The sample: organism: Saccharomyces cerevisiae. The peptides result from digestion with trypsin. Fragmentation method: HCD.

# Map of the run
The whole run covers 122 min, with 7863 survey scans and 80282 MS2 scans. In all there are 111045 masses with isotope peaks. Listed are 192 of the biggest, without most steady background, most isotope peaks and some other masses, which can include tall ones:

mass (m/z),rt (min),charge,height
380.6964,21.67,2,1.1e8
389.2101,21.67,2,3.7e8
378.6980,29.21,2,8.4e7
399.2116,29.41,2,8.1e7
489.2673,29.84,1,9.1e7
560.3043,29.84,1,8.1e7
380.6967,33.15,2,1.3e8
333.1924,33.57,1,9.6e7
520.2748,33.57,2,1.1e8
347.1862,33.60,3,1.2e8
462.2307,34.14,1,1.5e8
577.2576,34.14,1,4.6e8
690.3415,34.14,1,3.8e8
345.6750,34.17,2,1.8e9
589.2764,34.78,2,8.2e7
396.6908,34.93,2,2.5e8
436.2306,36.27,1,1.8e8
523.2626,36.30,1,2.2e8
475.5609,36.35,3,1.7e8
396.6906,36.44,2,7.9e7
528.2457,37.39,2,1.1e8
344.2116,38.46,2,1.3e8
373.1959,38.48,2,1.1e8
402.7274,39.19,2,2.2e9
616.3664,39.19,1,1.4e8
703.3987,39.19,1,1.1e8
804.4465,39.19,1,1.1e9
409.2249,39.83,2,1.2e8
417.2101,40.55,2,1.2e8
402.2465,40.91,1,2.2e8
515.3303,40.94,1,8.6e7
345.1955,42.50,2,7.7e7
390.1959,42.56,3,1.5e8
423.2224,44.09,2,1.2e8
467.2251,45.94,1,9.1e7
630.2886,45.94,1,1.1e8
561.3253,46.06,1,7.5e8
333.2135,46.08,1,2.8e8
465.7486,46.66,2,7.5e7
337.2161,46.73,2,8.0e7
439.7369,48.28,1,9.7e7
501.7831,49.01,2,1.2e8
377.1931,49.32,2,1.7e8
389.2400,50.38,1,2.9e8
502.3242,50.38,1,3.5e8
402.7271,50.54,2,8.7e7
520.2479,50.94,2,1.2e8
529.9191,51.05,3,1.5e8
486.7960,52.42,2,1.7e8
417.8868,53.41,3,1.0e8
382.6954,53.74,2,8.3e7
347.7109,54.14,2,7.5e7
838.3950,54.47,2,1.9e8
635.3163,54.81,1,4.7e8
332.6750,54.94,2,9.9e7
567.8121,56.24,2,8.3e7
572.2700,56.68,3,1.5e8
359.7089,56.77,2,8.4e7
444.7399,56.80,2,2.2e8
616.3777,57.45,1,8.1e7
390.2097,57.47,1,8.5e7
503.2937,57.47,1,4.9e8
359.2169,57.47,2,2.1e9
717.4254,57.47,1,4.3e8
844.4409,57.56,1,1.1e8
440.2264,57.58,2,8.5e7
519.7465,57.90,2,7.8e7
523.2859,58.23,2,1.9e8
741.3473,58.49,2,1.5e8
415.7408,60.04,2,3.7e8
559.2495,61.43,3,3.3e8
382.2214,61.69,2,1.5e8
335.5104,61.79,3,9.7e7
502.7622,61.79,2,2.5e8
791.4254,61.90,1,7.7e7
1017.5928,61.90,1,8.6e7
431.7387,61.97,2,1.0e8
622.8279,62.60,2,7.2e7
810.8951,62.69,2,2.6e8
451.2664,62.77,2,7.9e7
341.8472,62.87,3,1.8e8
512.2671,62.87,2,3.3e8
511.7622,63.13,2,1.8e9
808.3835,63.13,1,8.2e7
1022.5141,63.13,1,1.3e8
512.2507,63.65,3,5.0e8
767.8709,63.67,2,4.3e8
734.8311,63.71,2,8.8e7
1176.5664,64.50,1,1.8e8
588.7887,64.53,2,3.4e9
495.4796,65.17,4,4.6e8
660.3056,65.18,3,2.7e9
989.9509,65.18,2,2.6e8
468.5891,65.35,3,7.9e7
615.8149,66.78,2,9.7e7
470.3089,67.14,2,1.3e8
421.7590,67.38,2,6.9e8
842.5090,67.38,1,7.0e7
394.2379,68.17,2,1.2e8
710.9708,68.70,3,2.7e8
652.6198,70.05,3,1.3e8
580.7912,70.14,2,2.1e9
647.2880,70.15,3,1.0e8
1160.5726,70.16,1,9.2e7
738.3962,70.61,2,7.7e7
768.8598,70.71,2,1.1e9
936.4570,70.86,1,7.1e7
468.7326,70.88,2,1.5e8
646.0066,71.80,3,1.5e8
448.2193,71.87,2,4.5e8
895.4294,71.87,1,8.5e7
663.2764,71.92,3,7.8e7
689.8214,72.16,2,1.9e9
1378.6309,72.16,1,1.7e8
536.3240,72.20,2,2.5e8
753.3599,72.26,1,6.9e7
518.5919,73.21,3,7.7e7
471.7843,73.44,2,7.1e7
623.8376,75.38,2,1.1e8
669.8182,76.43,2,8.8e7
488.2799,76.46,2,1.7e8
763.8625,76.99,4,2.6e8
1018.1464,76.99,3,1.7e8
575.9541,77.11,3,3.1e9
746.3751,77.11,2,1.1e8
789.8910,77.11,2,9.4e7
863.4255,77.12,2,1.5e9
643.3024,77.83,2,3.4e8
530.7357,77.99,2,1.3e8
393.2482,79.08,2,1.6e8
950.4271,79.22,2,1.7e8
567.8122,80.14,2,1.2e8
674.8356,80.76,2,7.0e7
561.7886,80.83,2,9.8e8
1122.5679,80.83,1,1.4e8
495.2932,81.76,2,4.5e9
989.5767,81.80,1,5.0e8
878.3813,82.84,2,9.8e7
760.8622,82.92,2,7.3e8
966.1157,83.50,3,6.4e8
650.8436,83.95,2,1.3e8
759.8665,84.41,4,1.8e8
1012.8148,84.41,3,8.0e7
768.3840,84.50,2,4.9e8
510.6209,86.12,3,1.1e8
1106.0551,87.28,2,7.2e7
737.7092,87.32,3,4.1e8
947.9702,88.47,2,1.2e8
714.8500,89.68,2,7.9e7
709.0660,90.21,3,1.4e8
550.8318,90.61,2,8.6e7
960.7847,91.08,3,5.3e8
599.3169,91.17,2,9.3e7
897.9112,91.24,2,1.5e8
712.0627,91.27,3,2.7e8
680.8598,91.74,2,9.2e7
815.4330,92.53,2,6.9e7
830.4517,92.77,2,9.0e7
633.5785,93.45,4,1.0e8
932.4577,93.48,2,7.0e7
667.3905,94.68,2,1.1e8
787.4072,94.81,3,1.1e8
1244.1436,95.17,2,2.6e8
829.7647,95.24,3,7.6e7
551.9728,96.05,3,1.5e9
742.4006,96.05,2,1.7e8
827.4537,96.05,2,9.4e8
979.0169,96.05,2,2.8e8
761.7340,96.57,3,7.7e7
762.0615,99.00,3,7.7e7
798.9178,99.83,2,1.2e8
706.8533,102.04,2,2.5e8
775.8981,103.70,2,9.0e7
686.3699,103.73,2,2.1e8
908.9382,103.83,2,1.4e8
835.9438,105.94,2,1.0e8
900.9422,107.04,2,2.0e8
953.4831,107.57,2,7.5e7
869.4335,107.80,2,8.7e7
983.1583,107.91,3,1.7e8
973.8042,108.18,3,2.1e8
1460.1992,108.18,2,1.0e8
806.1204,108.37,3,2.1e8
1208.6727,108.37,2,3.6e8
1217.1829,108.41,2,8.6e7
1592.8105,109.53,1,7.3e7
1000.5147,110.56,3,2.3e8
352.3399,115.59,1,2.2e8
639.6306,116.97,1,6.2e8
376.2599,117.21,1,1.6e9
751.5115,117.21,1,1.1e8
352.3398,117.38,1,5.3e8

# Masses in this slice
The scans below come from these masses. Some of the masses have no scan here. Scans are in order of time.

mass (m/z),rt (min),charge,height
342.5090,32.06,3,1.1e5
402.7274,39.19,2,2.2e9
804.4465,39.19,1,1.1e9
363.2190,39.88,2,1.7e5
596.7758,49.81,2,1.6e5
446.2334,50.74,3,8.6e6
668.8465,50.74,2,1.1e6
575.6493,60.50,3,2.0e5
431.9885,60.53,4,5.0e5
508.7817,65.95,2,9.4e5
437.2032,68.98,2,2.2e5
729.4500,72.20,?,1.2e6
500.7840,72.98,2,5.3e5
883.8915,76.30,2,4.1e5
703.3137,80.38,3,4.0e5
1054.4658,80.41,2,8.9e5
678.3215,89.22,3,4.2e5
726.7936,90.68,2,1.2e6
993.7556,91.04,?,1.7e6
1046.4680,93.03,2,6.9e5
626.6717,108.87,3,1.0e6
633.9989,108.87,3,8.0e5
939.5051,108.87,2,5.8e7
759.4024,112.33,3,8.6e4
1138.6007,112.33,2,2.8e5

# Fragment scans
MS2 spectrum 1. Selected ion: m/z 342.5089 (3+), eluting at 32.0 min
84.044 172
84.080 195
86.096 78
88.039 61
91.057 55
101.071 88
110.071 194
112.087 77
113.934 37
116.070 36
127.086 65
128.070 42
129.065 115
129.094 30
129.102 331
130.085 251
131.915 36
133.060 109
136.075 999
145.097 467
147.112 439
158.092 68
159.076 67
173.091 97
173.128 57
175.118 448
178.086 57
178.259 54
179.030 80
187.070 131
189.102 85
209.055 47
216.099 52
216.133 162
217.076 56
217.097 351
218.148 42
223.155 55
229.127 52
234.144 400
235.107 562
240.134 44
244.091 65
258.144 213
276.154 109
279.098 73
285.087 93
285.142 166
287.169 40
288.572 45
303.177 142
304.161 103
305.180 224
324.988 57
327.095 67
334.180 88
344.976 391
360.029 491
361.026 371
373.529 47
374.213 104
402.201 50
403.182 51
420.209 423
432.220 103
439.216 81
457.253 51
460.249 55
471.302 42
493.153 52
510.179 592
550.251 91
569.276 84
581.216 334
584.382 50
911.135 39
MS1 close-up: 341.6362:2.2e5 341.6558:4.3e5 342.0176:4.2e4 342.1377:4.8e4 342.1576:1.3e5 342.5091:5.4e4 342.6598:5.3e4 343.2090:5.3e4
Matched peaks: immonium E-H2O = 84.044, immonium L/I = 86.096, a1 = 101.071, immonium H = 110.071, immonium R-NH3 = 112.087, y1-NH3 = 158.092, y1 = 175.118, a2 = 229.127, y4++ = 285.142, y2 = 303.177, y3 = 432.220, y4 = 569.276
Suggested sequence: QQSIHEQR 90%

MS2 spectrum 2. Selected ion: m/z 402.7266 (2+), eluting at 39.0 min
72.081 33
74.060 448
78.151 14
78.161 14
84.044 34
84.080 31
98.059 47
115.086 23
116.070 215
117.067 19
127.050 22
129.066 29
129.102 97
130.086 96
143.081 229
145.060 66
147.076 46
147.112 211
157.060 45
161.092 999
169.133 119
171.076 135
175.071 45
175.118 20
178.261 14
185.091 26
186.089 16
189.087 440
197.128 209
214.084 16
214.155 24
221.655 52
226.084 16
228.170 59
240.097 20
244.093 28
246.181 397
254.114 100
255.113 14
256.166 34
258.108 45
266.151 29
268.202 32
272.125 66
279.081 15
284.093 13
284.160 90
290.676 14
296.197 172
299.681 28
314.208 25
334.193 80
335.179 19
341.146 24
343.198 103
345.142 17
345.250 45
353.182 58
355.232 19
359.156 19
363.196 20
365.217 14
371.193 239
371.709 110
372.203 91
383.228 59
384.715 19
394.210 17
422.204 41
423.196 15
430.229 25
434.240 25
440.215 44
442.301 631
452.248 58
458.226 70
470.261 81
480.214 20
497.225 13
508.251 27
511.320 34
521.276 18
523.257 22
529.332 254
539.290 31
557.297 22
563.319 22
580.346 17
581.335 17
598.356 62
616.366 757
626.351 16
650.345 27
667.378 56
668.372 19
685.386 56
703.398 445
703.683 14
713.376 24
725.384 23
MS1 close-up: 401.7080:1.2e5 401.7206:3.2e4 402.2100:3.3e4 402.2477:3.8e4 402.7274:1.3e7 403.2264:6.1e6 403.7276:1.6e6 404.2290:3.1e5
Matched peaks: immonium V = 72.081, a1 = 74.060, immonium K-NH3 = 84.080, y1-H2O = 129.102, y1-NH3 = 130.086, int SS-CO = 147.076, y1 = 147.112, int SS-H2O = 157.060, a2 = 161.092, int PV-CO = 169.133, b2-H2O = 171.076, int SS = 175.071, int SP = 185.091, b2 = 189.087, int PV = 197.128, y4++ = 221.655, y2-H2O = 228.170, y2 = 246.181, int SSP-H2O = 254.114, y5-H2O++ = 256.166, b3-H2O = 258.108, int SPV-H2O = 266.151, int SSP = 272.125, int SPV = 284.160, int PVV = 296.197, y6-H2O++ = 299.681, y7-H2O++ = 343.198, b4-H2O = 345.142, y3 = 345.250, int SSSP = 359.156, int SSPV = 371.193, int SPVV = 383.228, prec-NH3++ = 394.210, y4 = 442.301, y5-H2O = 511.320, y5 = 529.332, y6-H2O = 598.356, y6 = 616.366, y7-H2O = 685.386, y7 = 703.398
Suggested sequence: TSSSPVVK 99%

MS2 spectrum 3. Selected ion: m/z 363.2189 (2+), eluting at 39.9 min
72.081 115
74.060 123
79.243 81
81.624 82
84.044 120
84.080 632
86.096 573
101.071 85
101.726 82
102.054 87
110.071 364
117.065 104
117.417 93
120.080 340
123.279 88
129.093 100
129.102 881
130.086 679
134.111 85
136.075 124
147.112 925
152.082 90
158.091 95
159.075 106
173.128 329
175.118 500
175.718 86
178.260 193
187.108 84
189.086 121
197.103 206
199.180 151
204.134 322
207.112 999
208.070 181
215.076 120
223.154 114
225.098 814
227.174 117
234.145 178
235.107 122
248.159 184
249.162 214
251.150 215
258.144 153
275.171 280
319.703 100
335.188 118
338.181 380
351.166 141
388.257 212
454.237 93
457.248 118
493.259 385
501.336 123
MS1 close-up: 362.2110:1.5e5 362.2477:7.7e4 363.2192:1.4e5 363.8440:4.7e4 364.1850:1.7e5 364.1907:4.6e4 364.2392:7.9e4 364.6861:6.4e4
Matched peaks: immonium K-NH3 = 84.080, immonium L/I = 86.096, immonium H = 110.071, y1-H2O = 129.102, y1-NH3 = 130.086, y1 = 147.112, y2-NH3 = 187.108, a2 = 197.103, y2 = 204.134, b2 = 225.098, y3-NH3 = 258.144, y3 = 275.171, y6++ = 319.703, b3 = 338.181, y4 = 388.257, y5 = 501.336
Suggested sequence: SHILAGK 99%

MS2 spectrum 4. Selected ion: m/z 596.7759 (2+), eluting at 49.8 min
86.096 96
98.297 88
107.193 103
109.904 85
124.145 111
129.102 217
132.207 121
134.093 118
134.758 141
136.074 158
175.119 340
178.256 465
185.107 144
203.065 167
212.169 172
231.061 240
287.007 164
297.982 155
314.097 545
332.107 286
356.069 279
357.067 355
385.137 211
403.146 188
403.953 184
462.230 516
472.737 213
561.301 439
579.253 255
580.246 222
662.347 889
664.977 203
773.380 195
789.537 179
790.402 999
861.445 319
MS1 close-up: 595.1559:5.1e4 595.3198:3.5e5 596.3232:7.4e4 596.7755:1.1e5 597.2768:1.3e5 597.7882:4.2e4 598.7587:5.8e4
Matched peaks: y1 = 175.119, a2 = 203.065, b2 = 231.061, b3-H2O = 314.097, b3 = 332.107, b4-H2O = 385.137, b4 = 403.146, y4 = 462.230, y9-H2O++ = 472.737, y5 = 561.301, y6 = 662.347, y7-NH3 = 773.380, y7 = 790.402, y8 = 861.445
Suggested sequence: DDTAQTVSEAR 99%

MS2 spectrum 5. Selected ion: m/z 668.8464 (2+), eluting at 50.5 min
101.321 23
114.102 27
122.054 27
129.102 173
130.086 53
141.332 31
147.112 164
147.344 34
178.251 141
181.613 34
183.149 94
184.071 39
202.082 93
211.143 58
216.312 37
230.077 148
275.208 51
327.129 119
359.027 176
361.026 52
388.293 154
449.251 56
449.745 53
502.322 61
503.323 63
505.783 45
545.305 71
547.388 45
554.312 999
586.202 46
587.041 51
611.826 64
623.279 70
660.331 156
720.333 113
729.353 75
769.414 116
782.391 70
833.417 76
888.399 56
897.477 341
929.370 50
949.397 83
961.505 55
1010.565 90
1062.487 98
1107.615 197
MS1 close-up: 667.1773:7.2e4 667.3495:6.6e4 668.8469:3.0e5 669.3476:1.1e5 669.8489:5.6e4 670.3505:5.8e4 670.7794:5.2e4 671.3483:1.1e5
Matched peaks: y1-H2O = 129.102, y1-NH3 = 130.086, y1 = 147.112, int PL-CO = 183.149, a2 = 202.082, int PL = 211.143, b2 = 230.077, y2 = 275.208, b3 = 327.129, y3 = 388.293, y4 = 503.323, y9++ = 505.783, y10-H2O++ = 545.305, y10++ = 554.312, y11++ = 611.826, prec-NH3++ = 660.331, y6 = 769.414, y8 = 897.477, b9 = 949.397, y9 = 1010.565, b10 = 1062.487, y10 = 1107.615
Suggested sequence: NDPLGAHEDIKK 99%

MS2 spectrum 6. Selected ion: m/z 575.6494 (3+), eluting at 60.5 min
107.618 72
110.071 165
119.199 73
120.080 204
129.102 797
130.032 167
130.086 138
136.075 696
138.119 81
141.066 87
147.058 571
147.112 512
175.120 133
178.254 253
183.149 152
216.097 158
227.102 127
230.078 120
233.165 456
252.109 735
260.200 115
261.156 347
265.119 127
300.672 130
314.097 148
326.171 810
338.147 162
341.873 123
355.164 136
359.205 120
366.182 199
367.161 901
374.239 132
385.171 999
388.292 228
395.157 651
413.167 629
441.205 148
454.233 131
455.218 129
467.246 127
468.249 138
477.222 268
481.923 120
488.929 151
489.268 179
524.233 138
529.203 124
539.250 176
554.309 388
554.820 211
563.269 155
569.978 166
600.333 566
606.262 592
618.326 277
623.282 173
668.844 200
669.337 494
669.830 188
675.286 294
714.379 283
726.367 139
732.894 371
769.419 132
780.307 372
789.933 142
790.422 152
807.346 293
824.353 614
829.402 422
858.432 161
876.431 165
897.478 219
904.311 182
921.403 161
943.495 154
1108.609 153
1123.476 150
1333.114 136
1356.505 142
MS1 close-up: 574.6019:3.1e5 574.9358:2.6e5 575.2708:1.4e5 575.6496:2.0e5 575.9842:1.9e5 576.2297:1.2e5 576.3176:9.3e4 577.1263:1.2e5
Against scan 5, this peptide measures about 388.25 Da heavier. Recurring here: that scan's y1, y3, y6, y8 and y10++. Moved by the same mass: that scan's b2 to 618.326 (b5 here).
Matched peaks: immonium H = 110.071, immonium F = 120.080, y1-H2O = 129.102, y1-NH3 = 130.086, y1 = 147.112, a2 = 233.165, b2 = 261.156, y3 = 388.292, y13+++ = 488.929, y13+++ 13C = 489.268, y10++ = 554.309, prec-NH3+++ = 569.978, b5 = 618.326, y12++ = 668.844, y13++ = 732.894, y6 = 769.419, y8 = 897.478
Suggested sequence: FLKNDPLGAHEDIKK 99%

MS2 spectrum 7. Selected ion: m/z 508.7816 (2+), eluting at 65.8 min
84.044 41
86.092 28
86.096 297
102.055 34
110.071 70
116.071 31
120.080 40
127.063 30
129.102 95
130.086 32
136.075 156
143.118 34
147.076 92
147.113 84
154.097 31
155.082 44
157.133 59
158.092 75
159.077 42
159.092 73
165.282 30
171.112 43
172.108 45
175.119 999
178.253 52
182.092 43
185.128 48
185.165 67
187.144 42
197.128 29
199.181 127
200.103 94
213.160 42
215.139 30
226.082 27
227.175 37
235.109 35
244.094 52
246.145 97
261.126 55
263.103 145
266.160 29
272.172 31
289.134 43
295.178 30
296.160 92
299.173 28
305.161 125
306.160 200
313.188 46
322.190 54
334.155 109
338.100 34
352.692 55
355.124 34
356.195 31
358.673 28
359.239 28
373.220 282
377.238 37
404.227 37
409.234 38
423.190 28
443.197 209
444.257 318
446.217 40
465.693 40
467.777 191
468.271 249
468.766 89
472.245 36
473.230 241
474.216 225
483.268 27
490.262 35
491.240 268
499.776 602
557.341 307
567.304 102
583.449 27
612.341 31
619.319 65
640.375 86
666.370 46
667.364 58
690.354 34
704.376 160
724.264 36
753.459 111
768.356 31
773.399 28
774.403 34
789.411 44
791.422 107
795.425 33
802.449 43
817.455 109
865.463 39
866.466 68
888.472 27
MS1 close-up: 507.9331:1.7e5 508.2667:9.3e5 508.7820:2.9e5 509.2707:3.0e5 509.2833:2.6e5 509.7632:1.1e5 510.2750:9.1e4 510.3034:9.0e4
Matched peaks: immonium Q-NH3 = 84.044, immonium L/I = 86.096, int AL-CO = 157.133, y1-NH3 = 158.092, a2 = 172.108, y1 = 175.119, b2-H2O = 182.092, int AL = 185.128, b2 = 200.103, int LM(ox) = 261.126, b3-H2O = 295.178, b3-NH3 = 296.160, b3 = 313.188, y6++ = 352.692, y3-NH3 = 356.195, y3 = 373.220, y7-CH4SO++ = 377.238, y7++ = 409.234, b4-NH3 = 443.197, y4 = 444.257, prec-H2O++ = 499.776, y5 = 557.341, y6-CH4SO = 640.375, y6 = 704.376, y7-CH4SO = 753.459, y7 = 817.455
Suggested sequence: QALM(ox)LAPTR 99%

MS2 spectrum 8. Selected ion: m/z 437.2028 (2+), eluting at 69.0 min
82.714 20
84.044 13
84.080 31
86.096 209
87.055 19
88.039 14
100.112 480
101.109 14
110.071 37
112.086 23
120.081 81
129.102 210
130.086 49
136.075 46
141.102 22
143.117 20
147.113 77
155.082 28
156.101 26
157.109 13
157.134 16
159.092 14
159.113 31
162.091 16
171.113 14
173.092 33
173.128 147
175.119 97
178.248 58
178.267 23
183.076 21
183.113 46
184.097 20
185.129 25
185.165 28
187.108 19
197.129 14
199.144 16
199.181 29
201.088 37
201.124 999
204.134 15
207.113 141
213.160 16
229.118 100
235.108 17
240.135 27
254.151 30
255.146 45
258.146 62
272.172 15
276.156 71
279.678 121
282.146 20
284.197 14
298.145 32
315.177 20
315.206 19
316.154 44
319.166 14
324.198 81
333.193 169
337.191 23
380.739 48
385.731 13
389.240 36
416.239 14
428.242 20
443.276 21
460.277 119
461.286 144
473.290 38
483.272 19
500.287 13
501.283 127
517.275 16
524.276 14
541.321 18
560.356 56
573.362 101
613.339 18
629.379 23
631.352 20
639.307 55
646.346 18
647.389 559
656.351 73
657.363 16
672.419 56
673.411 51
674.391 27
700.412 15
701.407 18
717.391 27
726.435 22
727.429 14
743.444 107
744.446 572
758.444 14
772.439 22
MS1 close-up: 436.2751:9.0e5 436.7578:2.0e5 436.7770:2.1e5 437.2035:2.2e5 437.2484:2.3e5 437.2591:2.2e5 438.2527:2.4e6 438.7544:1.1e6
Matched peaks: immonium E-H2O = 84.044, immonium K-NH3 = 84.080, immonium D = 88.039, immonium K = 101.109, immonium F = 120.081, y1-H2O = 129.102, y1-NH3 = 130.086, y1 = 147.113, a2 = 207.113, b2 = 235.108, y2-H2O = 258.146, y2 = 276.156, y4 = 524.276, y5 = 639.307
Suggested sequence: SFDTFEK 45%; alternatively none of these 55%

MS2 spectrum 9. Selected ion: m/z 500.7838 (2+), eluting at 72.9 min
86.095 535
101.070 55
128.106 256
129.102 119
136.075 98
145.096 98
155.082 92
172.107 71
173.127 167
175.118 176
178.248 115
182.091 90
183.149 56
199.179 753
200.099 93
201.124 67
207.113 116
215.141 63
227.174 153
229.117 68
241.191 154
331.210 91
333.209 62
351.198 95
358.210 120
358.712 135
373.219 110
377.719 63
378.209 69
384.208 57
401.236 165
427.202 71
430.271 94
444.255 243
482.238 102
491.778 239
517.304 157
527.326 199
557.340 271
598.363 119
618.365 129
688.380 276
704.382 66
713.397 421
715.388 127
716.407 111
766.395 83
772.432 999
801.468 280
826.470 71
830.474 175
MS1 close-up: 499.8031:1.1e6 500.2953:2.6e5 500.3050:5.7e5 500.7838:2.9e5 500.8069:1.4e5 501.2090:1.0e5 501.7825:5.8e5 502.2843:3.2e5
Relative to scan 7, this peptide measures about 16.00 Da lighter. Shared peaks include that scan's y1, y3, y4 and y5. Shifted by that mass, divided by the ion's charge: that scan's y6 to 688.380, y7 to 801.468, y7++ to 401.236.
Matched peaks: immonium L/I = 86.095, a1 = 101.070, a2 = 172.107, y1 = 175.118, b2-H2O = 182.091, y3 = 373.219, y7++ = 401.236, b4-NH3 = 427.202, y4 = 444.255, prec-H2O++ = 491.778, y5 = 557.340, y6 = 688.380, y7 = 801.468
Suggested sequence: QALMLAPTR 99%

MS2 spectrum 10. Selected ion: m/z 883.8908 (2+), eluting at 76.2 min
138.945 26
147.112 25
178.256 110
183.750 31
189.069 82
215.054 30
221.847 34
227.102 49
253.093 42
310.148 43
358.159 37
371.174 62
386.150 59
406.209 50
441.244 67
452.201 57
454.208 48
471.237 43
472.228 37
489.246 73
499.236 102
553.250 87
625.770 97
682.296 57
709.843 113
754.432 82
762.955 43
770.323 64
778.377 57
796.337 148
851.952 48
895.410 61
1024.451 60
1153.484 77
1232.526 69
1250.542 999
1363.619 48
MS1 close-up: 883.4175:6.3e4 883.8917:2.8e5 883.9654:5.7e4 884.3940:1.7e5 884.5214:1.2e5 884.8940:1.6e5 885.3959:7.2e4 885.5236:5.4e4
Matched peaks: y1 = 147.112, b2 = 189.069, int PE = 227.102, int EEV = 358.159, b5-H2O = 386.150, y3 = 452.201, b6-H2O = 499.236, y4 = 553.250, y10++ = 625.770, y5 = 682.296, y6 = 796.337, y7 = 895.410, y8 = 1024.451, y9 = 1153.484, y10-H2O = 1232.526, y10 = 1250.542, y11 = 1363.619
Suggested sequence: MGAGSLPEEVNETC[+71.0371]MK 90%

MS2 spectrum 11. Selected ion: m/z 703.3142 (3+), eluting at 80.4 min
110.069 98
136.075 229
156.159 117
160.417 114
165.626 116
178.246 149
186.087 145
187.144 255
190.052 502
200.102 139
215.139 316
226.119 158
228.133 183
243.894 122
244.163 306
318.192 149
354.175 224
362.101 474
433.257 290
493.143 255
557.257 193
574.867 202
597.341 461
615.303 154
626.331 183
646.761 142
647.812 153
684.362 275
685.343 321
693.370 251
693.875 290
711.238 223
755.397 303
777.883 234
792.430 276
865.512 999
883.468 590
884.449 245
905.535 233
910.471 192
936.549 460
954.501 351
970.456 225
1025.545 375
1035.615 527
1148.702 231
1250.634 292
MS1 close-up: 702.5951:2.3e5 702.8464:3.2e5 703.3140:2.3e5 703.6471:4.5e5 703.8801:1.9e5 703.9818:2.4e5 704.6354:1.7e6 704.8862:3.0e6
Matched peaks: b1 = 190.052, int GAA = 200.102, int PGA = 226.119, y2 = 244.163, int PQQ = 354.175, b3 = 362.101, b4 = 493.143, y5 = 597.341, y6 = 684.362, b6 = 711.238, y7 = 755.397, y9 = 883.468, y10 = 954.501, y11 = 1025.545, y14 = 1250.634
Suggested sequence: (ac)-M(ox)DGMFAM(ox)PGAAAGAASPQQPK 98%

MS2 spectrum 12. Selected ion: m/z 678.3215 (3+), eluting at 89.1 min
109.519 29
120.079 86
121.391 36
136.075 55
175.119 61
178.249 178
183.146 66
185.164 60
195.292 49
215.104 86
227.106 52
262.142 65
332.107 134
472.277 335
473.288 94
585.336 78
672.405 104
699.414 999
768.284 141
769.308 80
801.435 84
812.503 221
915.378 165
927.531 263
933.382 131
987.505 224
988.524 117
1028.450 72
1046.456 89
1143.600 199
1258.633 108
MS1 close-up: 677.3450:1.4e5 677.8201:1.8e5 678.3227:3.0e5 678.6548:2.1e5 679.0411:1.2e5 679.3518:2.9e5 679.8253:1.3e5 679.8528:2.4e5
Matched peaks: immonium F = 120.079, y2 = 262.142, y4 = 472.277, y6 = 672.405, b6-H2O = 768.284, y7 = 801.435, b7-H2O = 915.378, b7 = 933.382, y9 = 987.505, b8-H2O = 1028.450, b8 = 1046.456
Suggested sequence: EEFEHNFIGEESLPLDK 90%

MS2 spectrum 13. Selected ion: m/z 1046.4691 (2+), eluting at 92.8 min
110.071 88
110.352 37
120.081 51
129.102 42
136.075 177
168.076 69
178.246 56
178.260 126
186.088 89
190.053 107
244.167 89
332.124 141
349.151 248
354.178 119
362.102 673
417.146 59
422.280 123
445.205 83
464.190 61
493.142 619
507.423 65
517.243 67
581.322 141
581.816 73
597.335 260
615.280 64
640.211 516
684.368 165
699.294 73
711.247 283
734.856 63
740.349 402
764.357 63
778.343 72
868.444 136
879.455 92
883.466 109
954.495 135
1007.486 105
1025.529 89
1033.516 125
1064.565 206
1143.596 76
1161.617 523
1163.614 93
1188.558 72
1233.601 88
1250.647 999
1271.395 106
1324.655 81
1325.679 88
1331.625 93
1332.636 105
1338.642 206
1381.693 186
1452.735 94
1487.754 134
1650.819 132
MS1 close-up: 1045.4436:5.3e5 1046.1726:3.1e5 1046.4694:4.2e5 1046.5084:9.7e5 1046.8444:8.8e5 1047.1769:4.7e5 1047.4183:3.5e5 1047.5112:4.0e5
Relative to scan 11, the neutral mass is about 16.00 Da lighter. Shared peaks include that scan's b6, y2, y5, y6, y9, y10, y11 and y14.
Matched peaks: immonium F = 120.081, y1-H2O = 129.102, b1 = 190.053, y2 = 244.167, int PQQ = 354.178, b3 = 362.102, b4 = 493.142, y5 = 597.335, b5 = 640.211, y6 = 684.368, b6 = 711.247, y9 = 883.466, y10 = 954.495, y11 = 1025.529, y14 = 1250.647, y15 = 1381.693, y16 = 1452.735
Suggested sequence: (ac)-M(ox)DGMFAMPGAAAGAASPQQPK 99%

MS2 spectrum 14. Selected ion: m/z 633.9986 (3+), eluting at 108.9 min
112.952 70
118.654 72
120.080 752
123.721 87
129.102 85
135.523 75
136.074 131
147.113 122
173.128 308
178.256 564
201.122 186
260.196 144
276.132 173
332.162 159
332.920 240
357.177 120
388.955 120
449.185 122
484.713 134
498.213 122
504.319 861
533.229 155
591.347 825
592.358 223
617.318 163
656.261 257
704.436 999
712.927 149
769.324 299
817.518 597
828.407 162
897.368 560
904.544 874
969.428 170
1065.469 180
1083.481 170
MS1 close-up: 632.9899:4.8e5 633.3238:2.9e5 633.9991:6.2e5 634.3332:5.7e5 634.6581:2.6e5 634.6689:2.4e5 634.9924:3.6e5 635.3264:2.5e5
Matched peaks: immonium F = 120.080, y1-H2O = 129.102, y1 = 147.113, int SL-CO = 173.128, int SL = 201.122, y2 = 260.196, int FQ = 276.132, int SPF = 332.162, int LDQ = 357.177, y4 = 504.319, y5 = 591.347, y6 = 704.436, b7 = 769.324, y7 = 817.518, b8 = 897.368, y8 = 904.544, b10-H2O = 1065.469, b10 = 1083.481
Suggested sequence: GGFQELDQVSLLSPFLK + a sodium ion in place of a proton (+21.982 Da) (site open) 90%

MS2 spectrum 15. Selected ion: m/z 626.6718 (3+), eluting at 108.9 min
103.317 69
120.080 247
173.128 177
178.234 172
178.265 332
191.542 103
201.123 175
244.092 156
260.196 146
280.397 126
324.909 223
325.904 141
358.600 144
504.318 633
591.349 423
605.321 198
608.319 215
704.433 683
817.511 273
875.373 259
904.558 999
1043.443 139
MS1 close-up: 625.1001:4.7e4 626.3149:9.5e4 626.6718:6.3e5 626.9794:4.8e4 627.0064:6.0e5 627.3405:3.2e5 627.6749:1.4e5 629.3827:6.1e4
Relative to scan 14, the neutral mass is about 21.98 Da lighter. The peaks in common include that scan's y2, y4, y5, y6, y7 and y8.
Matched peaks: immonium F = 120.080, int SL-CO = 173.128, int SL = 201.123, int DQ = 244.092, y2 = 260.196, y4 = 504.318, y5 = 591.349, y6 = 704.433, y7 = 817.511, y8 = 904.558
Suggested sequence: GGFQELDQVSLLSPFLK 90%

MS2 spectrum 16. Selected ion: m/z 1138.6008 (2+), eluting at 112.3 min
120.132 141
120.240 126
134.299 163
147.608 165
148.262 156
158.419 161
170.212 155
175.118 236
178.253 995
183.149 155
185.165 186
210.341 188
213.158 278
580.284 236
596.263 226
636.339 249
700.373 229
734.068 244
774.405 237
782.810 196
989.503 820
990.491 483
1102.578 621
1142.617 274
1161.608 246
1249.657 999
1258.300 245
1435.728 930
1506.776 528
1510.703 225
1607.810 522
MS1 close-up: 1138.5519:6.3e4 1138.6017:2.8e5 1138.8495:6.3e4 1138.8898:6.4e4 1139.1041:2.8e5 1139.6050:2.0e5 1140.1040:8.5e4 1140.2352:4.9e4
Matched peaks: y1 = 175.118, a2 = 185.165, b2 = 213.158, y6-NH3 = 700.373, y7 = 774.405, y9 = 989.503, y10 = 1102.578, y11 = 1249.657, y12 = 1435.728, y13 = 1506.776, y14 = 1607.810
Suggested sequence: VLLDDLTAWFISQGSENVIR 90%

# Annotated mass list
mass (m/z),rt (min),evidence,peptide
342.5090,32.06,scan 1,QQSIHEQR
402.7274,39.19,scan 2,TSSSPVVK
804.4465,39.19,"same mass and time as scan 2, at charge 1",TSSSPVVK
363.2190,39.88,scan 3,SHILAGK
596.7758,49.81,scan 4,DDTAQTVSEAR
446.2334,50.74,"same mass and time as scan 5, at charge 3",NDPLGAHEDIKK
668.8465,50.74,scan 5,NDPLGAHEDIKK
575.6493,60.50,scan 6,FLKNDPLGAHEDIKK
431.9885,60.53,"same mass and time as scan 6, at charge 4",FLKNDPLGAHEDIKK
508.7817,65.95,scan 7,QALM(ox)LAPTR
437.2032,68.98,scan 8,SFDTFEK (only a guess)
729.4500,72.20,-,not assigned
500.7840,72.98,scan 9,QALMLAPTR
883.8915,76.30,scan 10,MGAGSLPEEVNETC[+71.0371]MK
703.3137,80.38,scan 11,(ac)-M(ox)DGMFAM(ox)PGAAAGAASPQQPK
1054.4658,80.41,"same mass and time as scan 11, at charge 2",(ac)-M(ox)DGMFAM(ox)PGAAAGAASPQQPK
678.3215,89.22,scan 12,EEFEHNFIGEESLPLDK
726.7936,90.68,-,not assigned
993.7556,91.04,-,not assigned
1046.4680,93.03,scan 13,(ac)-M(ox)DGMFAMPGAAAGAASPQQPK
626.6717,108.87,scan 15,GGFQELDQVSLLSPFLK
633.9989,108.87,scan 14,"GGFQELDQVSLLSPFLK plus a sodium ion in place of a proton (+21.982 Da), site not determined"
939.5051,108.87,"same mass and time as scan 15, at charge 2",GGFQELDQVSLLSPFLK
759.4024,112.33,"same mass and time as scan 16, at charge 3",VLLDDLTAWFISQGSENVIR
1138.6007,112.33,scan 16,VLLDDLTAWFISQGSENVIR